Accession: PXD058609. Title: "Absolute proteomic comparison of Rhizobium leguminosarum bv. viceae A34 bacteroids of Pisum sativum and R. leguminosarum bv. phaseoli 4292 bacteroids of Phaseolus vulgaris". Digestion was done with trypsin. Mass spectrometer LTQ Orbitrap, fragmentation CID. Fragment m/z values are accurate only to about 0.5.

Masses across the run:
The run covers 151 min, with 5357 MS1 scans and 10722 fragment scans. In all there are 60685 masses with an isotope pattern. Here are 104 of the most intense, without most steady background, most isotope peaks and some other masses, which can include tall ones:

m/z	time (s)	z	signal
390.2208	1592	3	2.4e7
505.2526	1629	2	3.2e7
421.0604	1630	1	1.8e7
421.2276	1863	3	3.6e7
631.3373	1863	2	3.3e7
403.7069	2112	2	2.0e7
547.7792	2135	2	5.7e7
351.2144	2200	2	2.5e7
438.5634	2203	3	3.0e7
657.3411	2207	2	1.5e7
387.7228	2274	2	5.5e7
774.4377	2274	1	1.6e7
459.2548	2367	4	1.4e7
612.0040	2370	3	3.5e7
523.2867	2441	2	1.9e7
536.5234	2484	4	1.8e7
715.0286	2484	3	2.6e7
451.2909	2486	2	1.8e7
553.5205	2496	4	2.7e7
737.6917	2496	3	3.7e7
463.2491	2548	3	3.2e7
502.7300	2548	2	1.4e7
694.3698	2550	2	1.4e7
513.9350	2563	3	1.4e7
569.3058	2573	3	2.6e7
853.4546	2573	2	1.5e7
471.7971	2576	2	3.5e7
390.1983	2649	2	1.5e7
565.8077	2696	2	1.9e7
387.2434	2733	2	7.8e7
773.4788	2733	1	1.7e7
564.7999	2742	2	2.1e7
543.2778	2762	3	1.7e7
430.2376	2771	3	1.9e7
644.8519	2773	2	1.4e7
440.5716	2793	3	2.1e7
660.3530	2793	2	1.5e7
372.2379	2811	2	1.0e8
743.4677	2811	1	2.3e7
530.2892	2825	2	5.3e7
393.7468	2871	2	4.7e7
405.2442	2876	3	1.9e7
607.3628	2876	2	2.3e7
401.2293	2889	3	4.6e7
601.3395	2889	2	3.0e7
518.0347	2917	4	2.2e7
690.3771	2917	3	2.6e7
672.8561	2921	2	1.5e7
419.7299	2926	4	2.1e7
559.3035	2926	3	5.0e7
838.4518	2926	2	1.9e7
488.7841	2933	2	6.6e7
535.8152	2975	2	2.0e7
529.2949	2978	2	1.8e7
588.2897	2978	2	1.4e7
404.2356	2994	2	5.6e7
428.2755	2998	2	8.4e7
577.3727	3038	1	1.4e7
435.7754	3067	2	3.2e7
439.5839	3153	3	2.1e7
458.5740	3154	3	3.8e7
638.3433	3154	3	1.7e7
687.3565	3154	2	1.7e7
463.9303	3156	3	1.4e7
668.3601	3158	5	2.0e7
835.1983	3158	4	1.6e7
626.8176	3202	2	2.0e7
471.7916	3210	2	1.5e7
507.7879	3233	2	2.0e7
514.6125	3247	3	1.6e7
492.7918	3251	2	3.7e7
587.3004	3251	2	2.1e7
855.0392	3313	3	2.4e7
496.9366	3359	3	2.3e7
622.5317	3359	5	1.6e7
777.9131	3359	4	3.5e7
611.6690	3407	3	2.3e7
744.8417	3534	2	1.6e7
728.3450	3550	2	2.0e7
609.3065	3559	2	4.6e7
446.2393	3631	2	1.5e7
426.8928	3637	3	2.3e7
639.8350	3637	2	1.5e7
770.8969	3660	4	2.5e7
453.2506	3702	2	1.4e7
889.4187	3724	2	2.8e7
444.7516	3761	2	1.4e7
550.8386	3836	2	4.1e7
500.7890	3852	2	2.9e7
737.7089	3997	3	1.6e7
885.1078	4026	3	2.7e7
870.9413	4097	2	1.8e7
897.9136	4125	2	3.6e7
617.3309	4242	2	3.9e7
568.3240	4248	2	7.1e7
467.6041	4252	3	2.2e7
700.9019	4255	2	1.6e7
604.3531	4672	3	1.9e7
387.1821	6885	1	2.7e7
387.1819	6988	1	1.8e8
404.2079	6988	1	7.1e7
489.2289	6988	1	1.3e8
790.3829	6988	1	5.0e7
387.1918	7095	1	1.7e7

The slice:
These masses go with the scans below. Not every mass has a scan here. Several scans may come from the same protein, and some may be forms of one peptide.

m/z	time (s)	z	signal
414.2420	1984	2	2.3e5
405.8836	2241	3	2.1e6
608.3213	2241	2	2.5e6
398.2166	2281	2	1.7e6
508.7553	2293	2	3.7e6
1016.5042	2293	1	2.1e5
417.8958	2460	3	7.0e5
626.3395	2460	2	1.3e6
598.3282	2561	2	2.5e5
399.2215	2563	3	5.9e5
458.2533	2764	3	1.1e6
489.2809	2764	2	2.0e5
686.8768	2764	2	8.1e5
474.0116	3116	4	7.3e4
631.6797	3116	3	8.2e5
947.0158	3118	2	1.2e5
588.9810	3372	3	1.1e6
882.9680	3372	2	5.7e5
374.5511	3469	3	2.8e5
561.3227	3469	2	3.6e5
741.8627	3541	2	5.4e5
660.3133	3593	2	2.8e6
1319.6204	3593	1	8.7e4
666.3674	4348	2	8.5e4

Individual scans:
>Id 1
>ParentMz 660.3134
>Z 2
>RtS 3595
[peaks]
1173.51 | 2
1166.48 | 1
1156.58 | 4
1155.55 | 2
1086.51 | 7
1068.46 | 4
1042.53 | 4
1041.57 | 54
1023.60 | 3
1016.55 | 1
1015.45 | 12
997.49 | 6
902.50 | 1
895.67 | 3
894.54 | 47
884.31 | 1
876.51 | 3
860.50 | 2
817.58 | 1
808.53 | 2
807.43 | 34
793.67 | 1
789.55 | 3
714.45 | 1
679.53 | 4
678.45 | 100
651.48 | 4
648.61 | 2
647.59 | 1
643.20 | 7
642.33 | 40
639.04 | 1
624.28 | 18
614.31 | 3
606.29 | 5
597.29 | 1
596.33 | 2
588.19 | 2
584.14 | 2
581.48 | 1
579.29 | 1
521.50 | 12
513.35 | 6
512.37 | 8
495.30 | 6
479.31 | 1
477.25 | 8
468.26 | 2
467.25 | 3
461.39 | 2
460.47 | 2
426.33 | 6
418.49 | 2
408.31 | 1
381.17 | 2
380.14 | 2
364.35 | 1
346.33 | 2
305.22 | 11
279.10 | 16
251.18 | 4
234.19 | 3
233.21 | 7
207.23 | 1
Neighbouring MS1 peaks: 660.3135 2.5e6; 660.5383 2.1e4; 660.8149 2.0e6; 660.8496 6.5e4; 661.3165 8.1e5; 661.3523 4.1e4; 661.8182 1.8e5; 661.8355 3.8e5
Best candidate: YDFSEPYIASK
Confidence in the match: 99%
Other possibilities: nothing close
Peak annotations:
234.19 → y2
251.18 → a2
279.10 → b2
305.22 → y3
426.33 → b3
495.30 → b4-H2O
521.50 → y9(2+)
614.31 → a5
624.28 → b5-H2O
642.33 → b5
643.20 → b5 13C
651.48 → precursor-H2O(2+)
678.45 → y6
679.53 → y6 13C
789.55 → y7-H2O
807.43 → y7
808.53 → y7 13C
876.51 → y8-H2O
894.54 → y8
895.67 → y8 13C
997.49 → b8-H2O
1015.45 → b8
1016.55 → b8 13C
1023.60 → y9-H2O
1041.57 → y9
1042.53 → y9 13C
1068.46 → b9-H2O
1086.51 → b9
1155.55 → b10-H2O
1156.58 → y10
1173.51 → b10

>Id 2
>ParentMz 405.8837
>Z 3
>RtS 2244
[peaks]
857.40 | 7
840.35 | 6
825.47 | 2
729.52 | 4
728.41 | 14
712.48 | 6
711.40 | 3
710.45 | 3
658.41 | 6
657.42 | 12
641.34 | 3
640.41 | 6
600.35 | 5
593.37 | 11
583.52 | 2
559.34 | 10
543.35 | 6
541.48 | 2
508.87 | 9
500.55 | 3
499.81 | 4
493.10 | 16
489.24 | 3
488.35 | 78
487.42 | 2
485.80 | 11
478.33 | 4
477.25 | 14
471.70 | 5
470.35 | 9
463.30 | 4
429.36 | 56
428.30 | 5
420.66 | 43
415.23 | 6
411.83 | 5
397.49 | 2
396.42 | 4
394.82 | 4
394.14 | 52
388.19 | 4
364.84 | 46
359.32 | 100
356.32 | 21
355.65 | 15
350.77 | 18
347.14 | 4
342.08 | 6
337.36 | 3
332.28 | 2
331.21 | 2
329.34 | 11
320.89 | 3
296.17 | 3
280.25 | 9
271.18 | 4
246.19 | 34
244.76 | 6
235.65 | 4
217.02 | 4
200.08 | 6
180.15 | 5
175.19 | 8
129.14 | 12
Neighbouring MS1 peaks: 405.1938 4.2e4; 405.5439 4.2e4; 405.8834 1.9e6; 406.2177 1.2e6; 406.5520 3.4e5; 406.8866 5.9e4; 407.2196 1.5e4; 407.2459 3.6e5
Best candidate: AKLDDNAELAR
Confidence in the match: 99%
Other possibilities: nothing close
Peak annotations:
175.19 → y1
246.19 → y2
280.25 → y5(2+)
329.34 → b6(2+)
337.36 → y6(2+)
355.65 → b7-H2O(2+)
359.32 → y3
364.84 → b7(2+)
394.82 → y7(2+)
428.30 → b4
429.36 → b8(2+)
470.35 → y4-H2O
485.80 → b9(2+)
488.35 → y4
489.24 → y4 13C
508.87 → y9(2+)
543.35 → b5
559.34 → y5
657.42 → b6
658.41 → b6 13C
711.40 → b7-NH3
728.41 → b7
729.52 → b7 13C
857.40 → b8

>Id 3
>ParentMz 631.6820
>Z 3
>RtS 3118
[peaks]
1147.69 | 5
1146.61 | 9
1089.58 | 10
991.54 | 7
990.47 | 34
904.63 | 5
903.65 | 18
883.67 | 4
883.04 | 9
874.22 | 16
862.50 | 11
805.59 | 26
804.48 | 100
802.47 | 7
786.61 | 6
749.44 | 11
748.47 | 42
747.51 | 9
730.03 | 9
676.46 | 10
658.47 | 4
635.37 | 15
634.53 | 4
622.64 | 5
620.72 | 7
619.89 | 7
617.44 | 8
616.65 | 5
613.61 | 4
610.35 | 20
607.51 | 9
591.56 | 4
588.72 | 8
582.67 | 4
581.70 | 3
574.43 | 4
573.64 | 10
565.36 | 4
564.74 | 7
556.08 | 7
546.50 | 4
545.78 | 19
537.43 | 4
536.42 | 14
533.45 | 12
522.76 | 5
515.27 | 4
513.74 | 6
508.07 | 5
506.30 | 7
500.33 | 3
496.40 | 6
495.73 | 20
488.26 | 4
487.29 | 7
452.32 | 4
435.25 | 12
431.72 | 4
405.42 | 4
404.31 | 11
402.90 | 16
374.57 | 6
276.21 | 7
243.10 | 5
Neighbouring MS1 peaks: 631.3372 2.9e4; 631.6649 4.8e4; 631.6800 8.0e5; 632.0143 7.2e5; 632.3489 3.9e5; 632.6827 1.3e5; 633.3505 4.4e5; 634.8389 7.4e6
Best candidate: RYDTVINQVGITETRK
Confidence in the match: 99%
Other possibilities: nothing close
Peak annotations:
402.90 → y7(2+)
404.31 → y3
405.42 → y3 13C
435.25 → b3
452.32 → y8(2+)
495.73 → b8(2+)
533.45 → y4
536.42 → b9-H2O(2+) or b4
545.78 → b9(2+)
634.53 → y5
635.37 → b5
730.03 → y13(2+)
747.51 → y6
748.47 → b6
749.44 → b6 13C
804.48 → y7
805.59 → y7 13C
862.50 → b7
874.22 → b15(2+)
903.65 → y8
904.63 → y8 13C
990.47 → b8
991.54 → b8 13C
1089.58 → b9
1146.61 → b10
1147.69 → b10 13C

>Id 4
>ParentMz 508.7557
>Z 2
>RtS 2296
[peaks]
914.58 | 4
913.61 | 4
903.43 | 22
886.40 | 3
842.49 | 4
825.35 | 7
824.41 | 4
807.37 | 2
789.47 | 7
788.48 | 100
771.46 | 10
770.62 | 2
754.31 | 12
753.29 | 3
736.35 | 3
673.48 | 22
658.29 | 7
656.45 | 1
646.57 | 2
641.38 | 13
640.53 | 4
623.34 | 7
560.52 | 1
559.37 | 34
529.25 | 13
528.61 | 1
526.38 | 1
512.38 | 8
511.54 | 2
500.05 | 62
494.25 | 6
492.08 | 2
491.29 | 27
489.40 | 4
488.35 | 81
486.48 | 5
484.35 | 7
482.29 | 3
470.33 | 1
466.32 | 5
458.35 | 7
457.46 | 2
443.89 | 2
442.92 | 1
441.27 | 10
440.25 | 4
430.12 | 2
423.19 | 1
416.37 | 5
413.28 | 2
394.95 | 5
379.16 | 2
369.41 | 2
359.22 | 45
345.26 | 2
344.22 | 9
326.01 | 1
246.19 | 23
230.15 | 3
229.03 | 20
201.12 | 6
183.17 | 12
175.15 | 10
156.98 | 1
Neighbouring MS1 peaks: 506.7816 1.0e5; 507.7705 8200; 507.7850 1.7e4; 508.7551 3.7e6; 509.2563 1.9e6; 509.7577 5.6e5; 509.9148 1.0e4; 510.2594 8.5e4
Against scan 2, the neutral mass is about 199.13 Da lighter. The peaks in common include that scan's y1, y2, y3, y4 and y5. Moved by the same mass: scan 2's b4 to 229.03 (b2 here), b5 to 344.22 (b3 here), b6 to 458.35 (b4 here), b7 to 529.25 (b5 here), b8 to 658.29 (b6 here).
Best candidate: LDDNAELAR
Confidence in the match: 99%
Other possibilities: nothing close
Peak annotations:
175.15 → y1
201.12 → a2
229.03 → b2
246.19 → y2
344.22 → b3
359.22 → y3
440.25 → b4-H2O
441.27 → b4-NH3
458.35 → b4
488.35 → y4
489.40 → y4 13C
500.05 → precursor-H2O(2+)
512.38 → b5-NH3
529.25 → b5
559.37 → y5
560.52 → y5 13C
641.38 → b6-NH3
658.29 → b6
673.48 → y6
753.29 → b7-H2O
754.31 → b7-NH3
771.46 → b7
788.48 → y7
789.47 → y7 13C
824.41 → b8-H2O
825.35 → b8-NH3
842.49 → b8
886.40 → y8-NH3
903.43 → y8

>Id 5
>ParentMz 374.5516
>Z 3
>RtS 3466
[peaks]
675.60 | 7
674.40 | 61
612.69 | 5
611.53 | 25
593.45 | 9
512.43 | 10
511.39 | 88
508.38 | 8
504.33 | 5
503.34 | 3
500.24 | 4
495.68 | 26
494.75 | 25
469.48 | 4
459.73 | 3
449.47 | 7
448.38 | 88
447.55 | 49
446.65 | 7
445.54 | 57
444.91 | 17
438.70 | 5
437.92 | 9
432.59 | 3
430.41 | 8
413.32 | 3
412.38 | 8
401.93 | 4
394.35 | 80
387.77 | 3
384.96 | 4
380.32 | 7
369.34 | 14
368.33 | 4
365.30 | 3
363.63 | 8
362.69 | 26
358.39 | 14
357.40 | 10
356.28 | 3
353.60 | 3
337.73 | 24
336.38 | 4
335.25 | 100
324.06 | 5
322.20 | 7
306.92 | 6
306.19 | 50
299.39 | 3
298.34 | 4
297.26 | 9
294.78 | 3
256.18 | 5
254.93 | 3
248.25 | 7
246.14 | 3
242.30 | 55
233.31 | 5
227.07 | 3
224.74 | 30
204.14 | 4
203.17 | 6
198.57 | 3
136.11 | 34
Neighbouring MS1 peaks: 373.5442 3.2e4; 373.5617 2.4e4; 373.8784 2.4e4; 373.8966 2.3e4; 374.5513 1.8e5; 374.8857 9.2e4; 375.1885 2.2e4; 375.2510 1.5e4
Best candidate: KWPVYLSTK
Confidence in the match: 98%
Other possibilities: nothing close
Peak annotations:
136.11 → Y immonium
224.74 → y4(2+)
248.25 → y2
256.18 → b4(2+)
297.26 → b2-H2O or y5-H2O(2+)
306.19 → y5(2+)
335.25 → y3
337.73 → b5(2+)
394.35 → b6(2+)
412.38 → b3
413.32 → b3 13C
437.92 → b7(2+)
448.38 → y4
449.47 → y4 13C
511.39 → b4
512.43 → b4 13C
611.53 → y5
612.69 → y5 13C
674.40 → b5

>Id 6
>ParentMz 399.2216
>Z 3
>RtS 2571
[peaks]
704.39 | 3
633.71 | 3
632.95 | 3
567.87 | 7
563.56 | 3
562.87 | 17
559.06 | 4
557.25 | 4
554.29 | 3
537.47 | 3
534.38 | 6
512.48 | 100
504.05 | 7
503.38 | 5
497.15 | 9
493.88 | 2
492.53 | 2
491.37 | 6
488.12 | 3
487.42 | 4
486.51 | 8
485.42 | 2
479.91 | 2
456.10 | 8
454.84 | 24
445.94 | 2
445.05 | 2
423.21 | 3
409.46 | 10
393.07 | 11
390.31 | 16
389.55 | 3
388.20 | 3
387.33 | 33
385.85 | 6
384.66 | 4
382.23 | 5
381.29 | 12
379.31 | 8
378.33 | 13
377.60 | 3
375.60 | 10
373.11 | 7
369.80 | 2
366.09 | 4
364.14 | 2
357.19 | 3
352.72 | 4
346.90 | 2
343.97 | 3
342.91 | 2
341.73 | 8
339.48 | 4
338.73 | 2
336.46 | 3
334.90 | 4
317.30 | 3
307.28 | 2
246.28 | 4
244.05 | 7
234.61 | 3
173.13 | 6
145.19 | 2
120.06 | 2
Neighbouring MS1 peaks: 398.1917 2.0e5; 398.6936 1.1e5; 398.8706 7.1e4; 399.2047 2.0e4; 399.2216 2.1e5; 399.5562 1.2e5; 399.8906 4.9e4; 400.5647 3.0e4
Best candidate: ATDFKFPGKGK
Confidence in the match: 99%
Other possibilities: nothing close
Peak annotations:
120.06 → F immonium
173.13 → b2
375.60 → y10(3+)
381.29 → y7(2+)
454.84 → y8(2+)
486.51 → y5
497.15 → b9(2+)
512.48 → y9(2+)
562.87 → y10(2+)

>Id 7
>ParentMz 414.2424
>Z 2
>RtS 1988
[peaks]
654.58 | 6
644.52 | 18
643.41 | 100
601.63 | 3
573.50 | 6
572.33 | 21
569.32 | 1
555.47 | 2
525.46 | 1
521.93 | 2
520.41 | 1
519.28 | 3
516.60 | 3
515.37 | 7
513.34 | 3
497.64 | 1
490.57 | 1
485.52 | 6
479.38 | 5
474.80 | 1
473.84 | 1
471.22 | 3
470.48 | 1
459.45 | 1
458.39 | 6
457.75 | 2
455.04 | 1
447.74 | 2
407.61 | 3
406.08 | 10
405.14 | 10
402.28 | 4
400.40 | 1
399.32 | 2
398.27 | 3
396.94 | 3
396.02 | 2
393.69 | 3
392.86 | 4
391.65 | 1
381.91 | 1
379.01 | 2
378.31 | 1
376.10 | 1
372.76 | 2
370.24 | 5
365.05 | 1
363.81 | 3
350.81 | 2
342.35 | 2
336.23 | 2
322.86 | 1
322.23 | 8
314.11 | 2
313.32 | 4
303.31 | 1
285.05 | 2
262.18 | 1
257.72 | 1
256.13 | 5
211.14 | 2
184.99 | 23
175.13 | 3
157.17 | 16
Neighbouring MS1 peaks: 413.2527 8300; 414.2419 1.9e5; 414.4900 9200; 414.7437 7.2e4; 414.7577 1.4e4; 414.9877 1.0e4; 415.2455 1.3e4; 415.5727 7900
Best candidate: AIAGGPVSR
Confidence in the match: 99%
Other possibilities: nothing close
Peak annotations:
157.17 → a2 or y1-H2O
175.13 → y1
184.99 → b2
256.13 → b3
313.32 → b4
322.23 → y7(2+)
370.24 → b5
405.14 → precursor-H2O(2+)
406.08 → precursor-NH3(2+)
458.39 → y4
459.45 → y4 13C
515.37 → y5
572.33 → y6
573.50 → y6 13C
643.41 → y7
644.52 → y7 13C

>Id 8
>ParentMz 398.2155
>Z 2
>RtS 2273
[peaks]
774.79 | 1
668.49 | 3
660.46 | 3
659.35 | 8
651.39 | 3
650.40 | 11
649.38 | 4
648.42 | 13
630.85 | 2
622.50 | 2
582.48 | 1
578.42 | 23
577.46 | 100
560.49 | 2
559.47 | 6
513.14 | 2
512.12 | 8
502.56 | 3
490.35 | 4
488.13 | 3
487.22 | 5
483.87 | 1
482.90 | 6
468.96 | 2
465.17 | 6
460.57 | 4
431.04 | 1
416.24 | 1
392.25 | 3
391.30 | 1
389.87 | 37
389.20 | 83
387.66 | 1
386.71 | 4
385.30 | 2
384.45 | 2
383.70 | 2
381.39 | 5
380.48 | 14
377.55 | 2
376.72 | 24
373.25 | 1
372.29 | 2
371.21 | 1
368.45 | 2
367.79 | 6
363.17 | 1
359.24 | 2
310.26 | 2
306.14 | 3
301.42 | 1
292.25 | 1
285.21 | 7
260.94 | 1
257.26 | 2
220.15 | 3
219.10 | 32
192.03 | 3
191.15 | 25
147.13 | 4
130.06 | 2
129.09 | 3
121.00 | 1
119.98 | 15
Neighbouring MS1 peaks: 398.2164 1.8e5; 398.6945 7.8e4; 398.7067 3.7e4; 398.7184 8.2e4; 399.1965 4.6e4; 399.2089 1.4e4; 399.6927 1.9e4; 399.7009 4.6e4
Best candidate: FASTLEK
Confidence in the match: 75%
Other possibilities: nothing close
Peak annotations:
129.09 → y1-H2O
147.13 → y1
191.15 → a2
219.10 → b2
306.14 → b3
490.35 → y4
577.46 → y5
578.42 → y5 13C
648.42 → y6
649.38 → b6

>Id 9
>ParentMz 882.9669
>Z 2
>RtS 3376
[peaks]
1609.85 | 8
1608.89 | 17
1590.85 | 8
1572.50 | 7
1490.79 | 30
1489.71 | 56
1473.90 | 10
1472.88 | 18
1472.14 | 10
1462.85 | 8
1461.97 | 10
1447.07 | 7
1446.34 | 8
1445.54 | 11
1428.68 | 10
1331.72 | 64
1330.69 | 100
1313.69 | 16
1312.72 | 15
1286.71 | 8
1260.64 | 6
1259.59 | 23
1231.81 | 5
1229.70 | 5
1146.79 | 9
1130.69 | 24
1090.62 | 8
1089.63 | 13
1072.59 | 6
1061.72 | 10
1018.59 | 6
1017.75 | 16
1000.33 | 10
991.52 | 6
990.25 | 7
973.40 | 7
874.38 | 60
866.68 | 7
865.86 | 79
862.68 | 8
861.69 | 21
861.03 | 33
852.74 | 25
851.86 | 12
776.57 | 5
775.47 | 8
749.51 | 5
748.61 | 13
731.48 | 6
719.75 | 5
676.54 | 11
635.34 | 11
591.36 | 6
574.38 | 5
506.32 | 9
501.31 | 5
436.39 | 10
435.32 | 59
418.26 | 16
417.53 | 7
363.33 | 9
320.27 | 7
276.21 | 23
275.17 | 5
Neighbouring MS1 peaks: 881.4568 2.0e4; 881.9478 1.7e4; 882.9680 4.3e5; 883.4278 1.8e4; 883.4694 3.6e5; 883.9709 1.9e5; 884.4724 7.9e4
Against scan 3, this peptide measures about 128.10 Da lighter. Shared peaks include that scan's b3, b5, b6, b9 and b10. Shifted by that mass: that scan's y3 to 276.21 (y2 here), y5 to 506.32 (y4 here), y7 to 676.54 (y6 here), y8 to 775.47 (y7 here).
Best candidate: RYDTVINQVGITETR
Confidence in the match: 99%
Other possibilities: nothing close
Peak annotations:
276.21 → y2
320.27 → b2
418.26 → b3-NH3
435.32 → b3
436.39 → b3 13C
506.32 → y4
635.34 → b5
676.54 → y6
731.48 → b6-NH3
748.61 → b6
749.51 → b6 13C
775.47 → y7
776.57 → y7 13C
874.38 → precursor-H2O(2+)
973.40 → b8-NH3
1017.75 → y9
1018.59 → y9 13C
1061.72 → a9
1072.59 → b9-NH3
1089.63 → b9
1090.62 → b9 13C
1130.69 → y10
1146.79 → b10
1229.70 → y11
1231.81 → a11
1259.59 → b11
1260.64 → b11 13C
1312.72 → y12-H2O
1313.69 → y12-NH3
1330.69 → y12
1331.72 → y12 13C
1428.68 → y13-NH3
1472.88 → b13-NH3
1473.90 → b13-NH3 13C
1489.71 → b13
1490.79 → b13 13C
1608.89 → y14
1609.85 → y14 13C

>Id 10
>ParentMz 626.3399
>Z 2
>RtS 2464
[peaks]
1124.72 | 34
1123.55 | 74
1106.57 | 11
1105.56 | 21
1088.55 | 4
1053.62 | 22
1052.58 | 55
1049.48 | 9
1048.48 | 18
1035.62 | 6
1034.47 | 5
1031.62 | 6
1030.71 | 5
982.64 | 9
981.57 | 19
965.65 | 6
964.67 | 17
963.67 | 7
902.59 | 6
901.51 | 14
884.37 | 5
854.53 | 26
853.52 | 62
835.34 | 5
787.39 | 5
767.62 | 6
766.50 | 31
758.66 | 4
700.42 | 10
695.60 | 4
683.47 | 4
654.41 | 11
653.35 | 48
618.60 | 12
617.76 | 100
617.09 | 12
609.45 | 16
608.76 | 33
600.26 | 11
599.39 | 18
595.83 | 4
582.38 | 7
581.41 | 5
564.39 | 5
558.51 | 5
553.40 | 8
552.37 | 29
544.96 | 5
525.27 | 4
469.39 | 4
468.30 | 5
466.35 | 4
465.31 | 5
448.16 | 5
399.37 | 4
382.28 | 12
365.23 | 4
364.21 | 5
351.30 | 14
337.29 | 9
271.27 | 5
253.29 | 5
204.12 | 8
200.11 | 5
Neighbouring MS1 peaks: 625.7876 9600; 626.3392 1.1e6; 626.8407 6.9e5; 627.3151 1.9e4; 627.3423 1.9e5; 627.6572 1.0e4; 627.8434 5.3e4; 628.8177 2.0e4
Best candidate: KAAQSLTSNFGK
Confidence in the match: 99%
Other possibilities: nothing close
Peak annotations:
200.11 → b2
204.12 → y2
253.29 → b3-H2O
271.27 → b3
351.30 → y3
382.28 → b4-NH3
399.37 → b4
448.16 → y4-NH3
465.31 → y4
468.30 → b5-H2O
552.37 → y5
553.40 → y5 13C
581.41 → b6-H2O
582.38 → b6-NH3
599.39 → b6
617.76 → precursor-H2O(2+)
653.35 → y6
654.41 → y6 13C
683.47 → b7-NH3
700.42 → b7
766.50 → y7
767.62 → y7 13C
787.39 → b8
853.52 → y8
854.53 → y8 13C
901.51 → b9
902.59 → b9 13C
981.57 → y9
982.64 → y9 13C
1030.71 → b10-H2O
1031.62 → b10-NH3
1035.62 → y10-NH3
1048.48 → b10
1049.48 → b10 13C
1052.58 → y10
1053.62 → y10 13C
1088.55 → b11-NH3
1105.56 → b11
1123.55 → y11
1124.72 → y11 13C

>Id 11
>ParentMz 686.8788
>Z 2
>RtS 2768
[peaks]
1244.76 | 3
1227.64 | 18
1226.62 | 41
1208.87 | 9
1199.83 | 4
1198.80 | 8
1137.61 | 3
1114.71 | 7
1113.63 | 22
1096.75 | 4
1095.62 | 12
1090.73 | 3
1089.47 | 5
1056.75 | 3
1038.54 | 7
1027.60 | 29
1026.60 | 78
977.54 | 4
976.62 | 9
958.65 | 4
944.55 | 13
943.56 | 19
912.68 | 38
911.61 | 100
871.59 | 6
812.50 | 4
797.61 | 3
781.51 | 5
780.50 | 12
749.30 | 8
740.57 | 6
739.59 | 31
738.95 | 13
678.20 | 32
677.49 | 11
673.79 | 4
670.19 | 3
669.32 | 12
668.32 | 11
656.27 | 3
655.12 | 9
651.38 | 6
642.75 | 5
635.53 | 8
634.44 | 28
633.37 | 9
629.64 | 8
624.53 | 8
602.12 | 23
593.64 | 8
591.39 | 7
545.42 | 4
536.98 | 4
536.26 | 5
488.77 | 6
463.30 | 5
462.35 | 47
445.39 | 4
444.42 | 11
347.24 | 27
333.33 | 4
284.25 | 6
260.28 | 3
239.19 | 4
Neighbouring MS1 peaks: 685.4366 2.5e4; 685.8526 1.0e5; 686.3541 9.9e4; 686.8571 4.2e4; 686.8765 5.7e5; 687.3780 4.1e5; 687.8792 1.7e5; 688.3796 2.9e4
Best candidate: AVLIARDGDDSIK
Confidence in the match: 99%
Other possibilities: nothing close
Peak annotations:
260.28 → y2
284.25 → b3
347.24 → y3
444.42 → y4-H2O or y8-H2O(2+)
462.35 → y4
463.30 → y4 13C
488.77 → y9(2+)
545.42 → y10(2+)
602.12 → y11(2+)
624.53 → b6
634.44 → y6
635.53 → y6 13C
678.20 → precursor-H2O(2+)
739.59 → b7
740.57 → b7 13C
749.30 → y7
911.61 → b9
912.68 → b9 13C
958.65 → y9-H2O
976.62 → y9
977.54 → y9 13C
1026.60 → b10
1027.60 → b10 13C
1095.62 → b11-H2O
1113.63 → b11
1114.71 → b11 13C
1198.80 → a12
1208.87 → b12-H2O
1226.62 → b12
1227.64 → b12 13C

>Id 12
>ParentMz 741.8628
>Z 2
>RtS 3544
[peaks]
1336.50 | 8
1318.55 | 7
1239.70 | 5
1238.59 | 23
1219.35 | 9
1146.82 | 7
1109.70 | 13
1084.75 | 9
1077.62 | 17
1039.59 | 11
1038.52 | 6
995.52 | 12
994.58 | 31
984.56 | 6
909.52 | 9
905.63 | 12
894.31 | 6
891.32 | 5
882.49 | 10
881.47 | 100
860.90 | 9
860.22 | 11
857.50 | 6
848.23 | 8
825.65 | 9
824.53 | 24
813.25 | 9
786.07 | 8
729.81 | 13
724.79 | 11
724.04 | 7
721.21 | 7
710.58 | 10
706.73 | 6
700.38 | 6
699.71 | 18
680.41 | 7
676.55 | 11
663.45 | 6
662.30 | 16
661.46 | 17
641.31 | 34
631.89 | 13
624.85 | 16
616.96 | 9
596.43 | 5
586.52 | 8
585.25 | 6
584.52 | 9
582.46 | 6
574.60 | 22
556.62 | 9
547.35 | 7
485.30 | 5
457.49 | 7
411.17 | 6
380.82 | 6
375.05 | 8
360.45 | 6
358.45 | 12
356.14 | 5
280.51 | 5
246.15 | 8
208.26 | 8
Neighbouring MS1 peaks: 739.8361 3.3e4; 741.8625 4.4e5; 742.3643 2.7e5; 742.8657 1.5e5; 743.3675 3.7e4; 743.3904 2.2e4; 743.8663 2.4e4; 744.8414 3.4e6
Best candidate: MLDELGYSEAQVK
Confidence in the match: 99%
Other possibilities: nothing close
Peak annotations:
246.15 → y2
360.45 → b3
574.60 → y5
584.52 → b5-H2O
641.31 → b6-H2O
661.46 → y6
676.55 → y12(2+)
824.53 → y7
825.65 → y7 13C
881.47 → y8
882.49 → y8 13C
909.52 → b8
994.58 → y9
995.52 → y9 13C
1038.52 → b9
1109.70 → b10
1238.59 → y11
1239.70 → y11 13C
1318.55 → b12-H2O
1336.50 → b12

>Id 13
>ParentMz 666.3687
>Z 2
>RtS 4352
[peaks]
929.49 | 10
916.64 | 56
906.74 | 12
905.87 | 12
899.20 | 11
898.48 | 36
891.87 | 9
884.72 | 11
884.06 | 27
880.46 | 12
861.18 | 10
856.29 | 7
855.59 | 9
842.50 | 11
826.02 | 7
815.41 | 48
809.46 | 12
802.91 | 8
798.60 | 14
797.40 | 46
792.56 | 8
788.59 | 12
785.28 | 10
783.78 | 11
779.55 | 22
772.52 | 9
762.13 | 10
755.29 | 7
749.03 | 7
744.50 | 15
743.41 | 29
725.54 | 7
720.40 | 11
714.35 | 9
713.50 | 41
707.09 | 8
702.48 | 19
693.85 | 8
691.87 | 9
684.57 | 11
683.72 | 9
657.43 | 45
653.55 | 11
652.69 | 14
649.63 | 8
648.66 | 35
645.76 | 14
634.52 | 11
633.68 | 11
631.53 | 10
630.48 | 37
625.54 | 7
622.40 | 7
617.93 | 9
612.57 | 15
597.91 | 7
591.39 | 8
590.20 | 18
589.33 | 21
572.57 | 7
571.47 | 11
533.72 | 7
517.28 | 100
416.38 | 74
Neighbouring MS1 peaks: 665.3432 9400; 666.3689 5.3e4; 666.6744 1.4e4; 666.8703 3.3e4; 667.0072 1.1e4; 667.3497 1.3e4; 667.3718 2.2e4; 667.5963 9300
Best candidate: GLMTSVLLTPDGK
Confidence in the match: 99%
Other possibilities: nothing close
Peak annotations:
416.38 → y4
517.28 → y5
589.33 → b6
630.48 → y6
631.53 → y6 13C
657.43 → precursor-H2O(2+)
702.48 → b7
725.54 → y7-H2O
743.41 → y7
744.50 → y7 13C
815.41 → b8
842.50 → y8
898.48 → b9-H2O
916.64 → b9
929.49 → y9

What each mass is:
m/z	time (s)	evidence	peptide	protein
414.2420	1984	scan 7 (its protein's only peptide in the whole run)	AIAGGPVSR	Microcystinase C (A0A7Z0IZ60) (rests on one peptide)
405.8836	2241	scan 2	AKLDDNAELAR	icd
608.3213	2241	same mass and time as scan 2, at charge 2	AKLDDNAELAR	icd
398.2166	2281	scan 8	FASTLEK (uncertain)	icd, if the peptide is right
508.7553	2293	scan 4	LDDNAELAR	icd
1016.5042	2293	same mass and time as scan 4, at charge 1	LDDNAELAR	icd
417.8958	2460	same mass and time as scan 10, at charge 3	KAAQSLTSNFGK	tcyA
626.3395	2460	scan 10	KAAQSLTSNFGK	tcyA
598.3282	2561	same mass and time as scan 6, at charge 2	ATDFKFPGKGK	icd
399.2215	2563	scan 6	ATDFKFPGKGK	icd
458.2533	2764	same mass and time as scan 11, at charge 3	AVLIARDGDDSIK	tcyA
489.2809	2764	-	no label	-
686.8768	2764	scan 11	AVLIARDGDDSIK	tcyA
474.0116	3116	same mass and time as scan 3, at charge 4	RYDTVINQVGITETRK	tcyA
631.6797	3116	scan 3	RYDTVINQVGITETRK	tcyA
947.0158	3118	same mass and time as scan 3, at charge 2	RYDTVINQVGITETRK	tcyA
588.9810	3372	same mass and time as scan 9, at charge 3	RYDTVINQVGITETR	tcyA
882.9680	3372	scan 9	RYDTVINQVGITETR	tcyA
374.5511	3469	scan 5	KWPVYLSTK	icd
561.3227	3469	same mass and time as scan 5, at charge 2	KWPVYLSTK	icd
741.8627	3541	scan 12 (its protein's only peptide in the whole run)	MLDELGYSEAQVK	Cytochrome c1 (A0A444HV36) (rests on one peptide)
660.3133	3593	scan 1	YDFSEPYIASK	tcyA
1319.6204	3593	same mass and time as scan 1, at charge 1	YDFSEPYIASK	tcyA
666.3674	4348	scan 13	GLMTSVLLTPDGK	icd

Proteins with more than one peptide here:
- Scans 1, 3, 9, 10 and 11: 5 peptides of L-cystine-binding protein TcyA (tcyA, A0A2K9Z9M3). These scans cover residues 93-108, 111-134 and 143-154 of its 257 residues.
- Scans 2, 4, 5, 6 and 13: 5 peptides of Isocitrate dehydrogenase [NADP] (icd, A0A2K9Z3J0). These scans cover residues 141-151, 202-210, 287-299 and 342-352 of its 403 residues. Scan 8 may belong here too.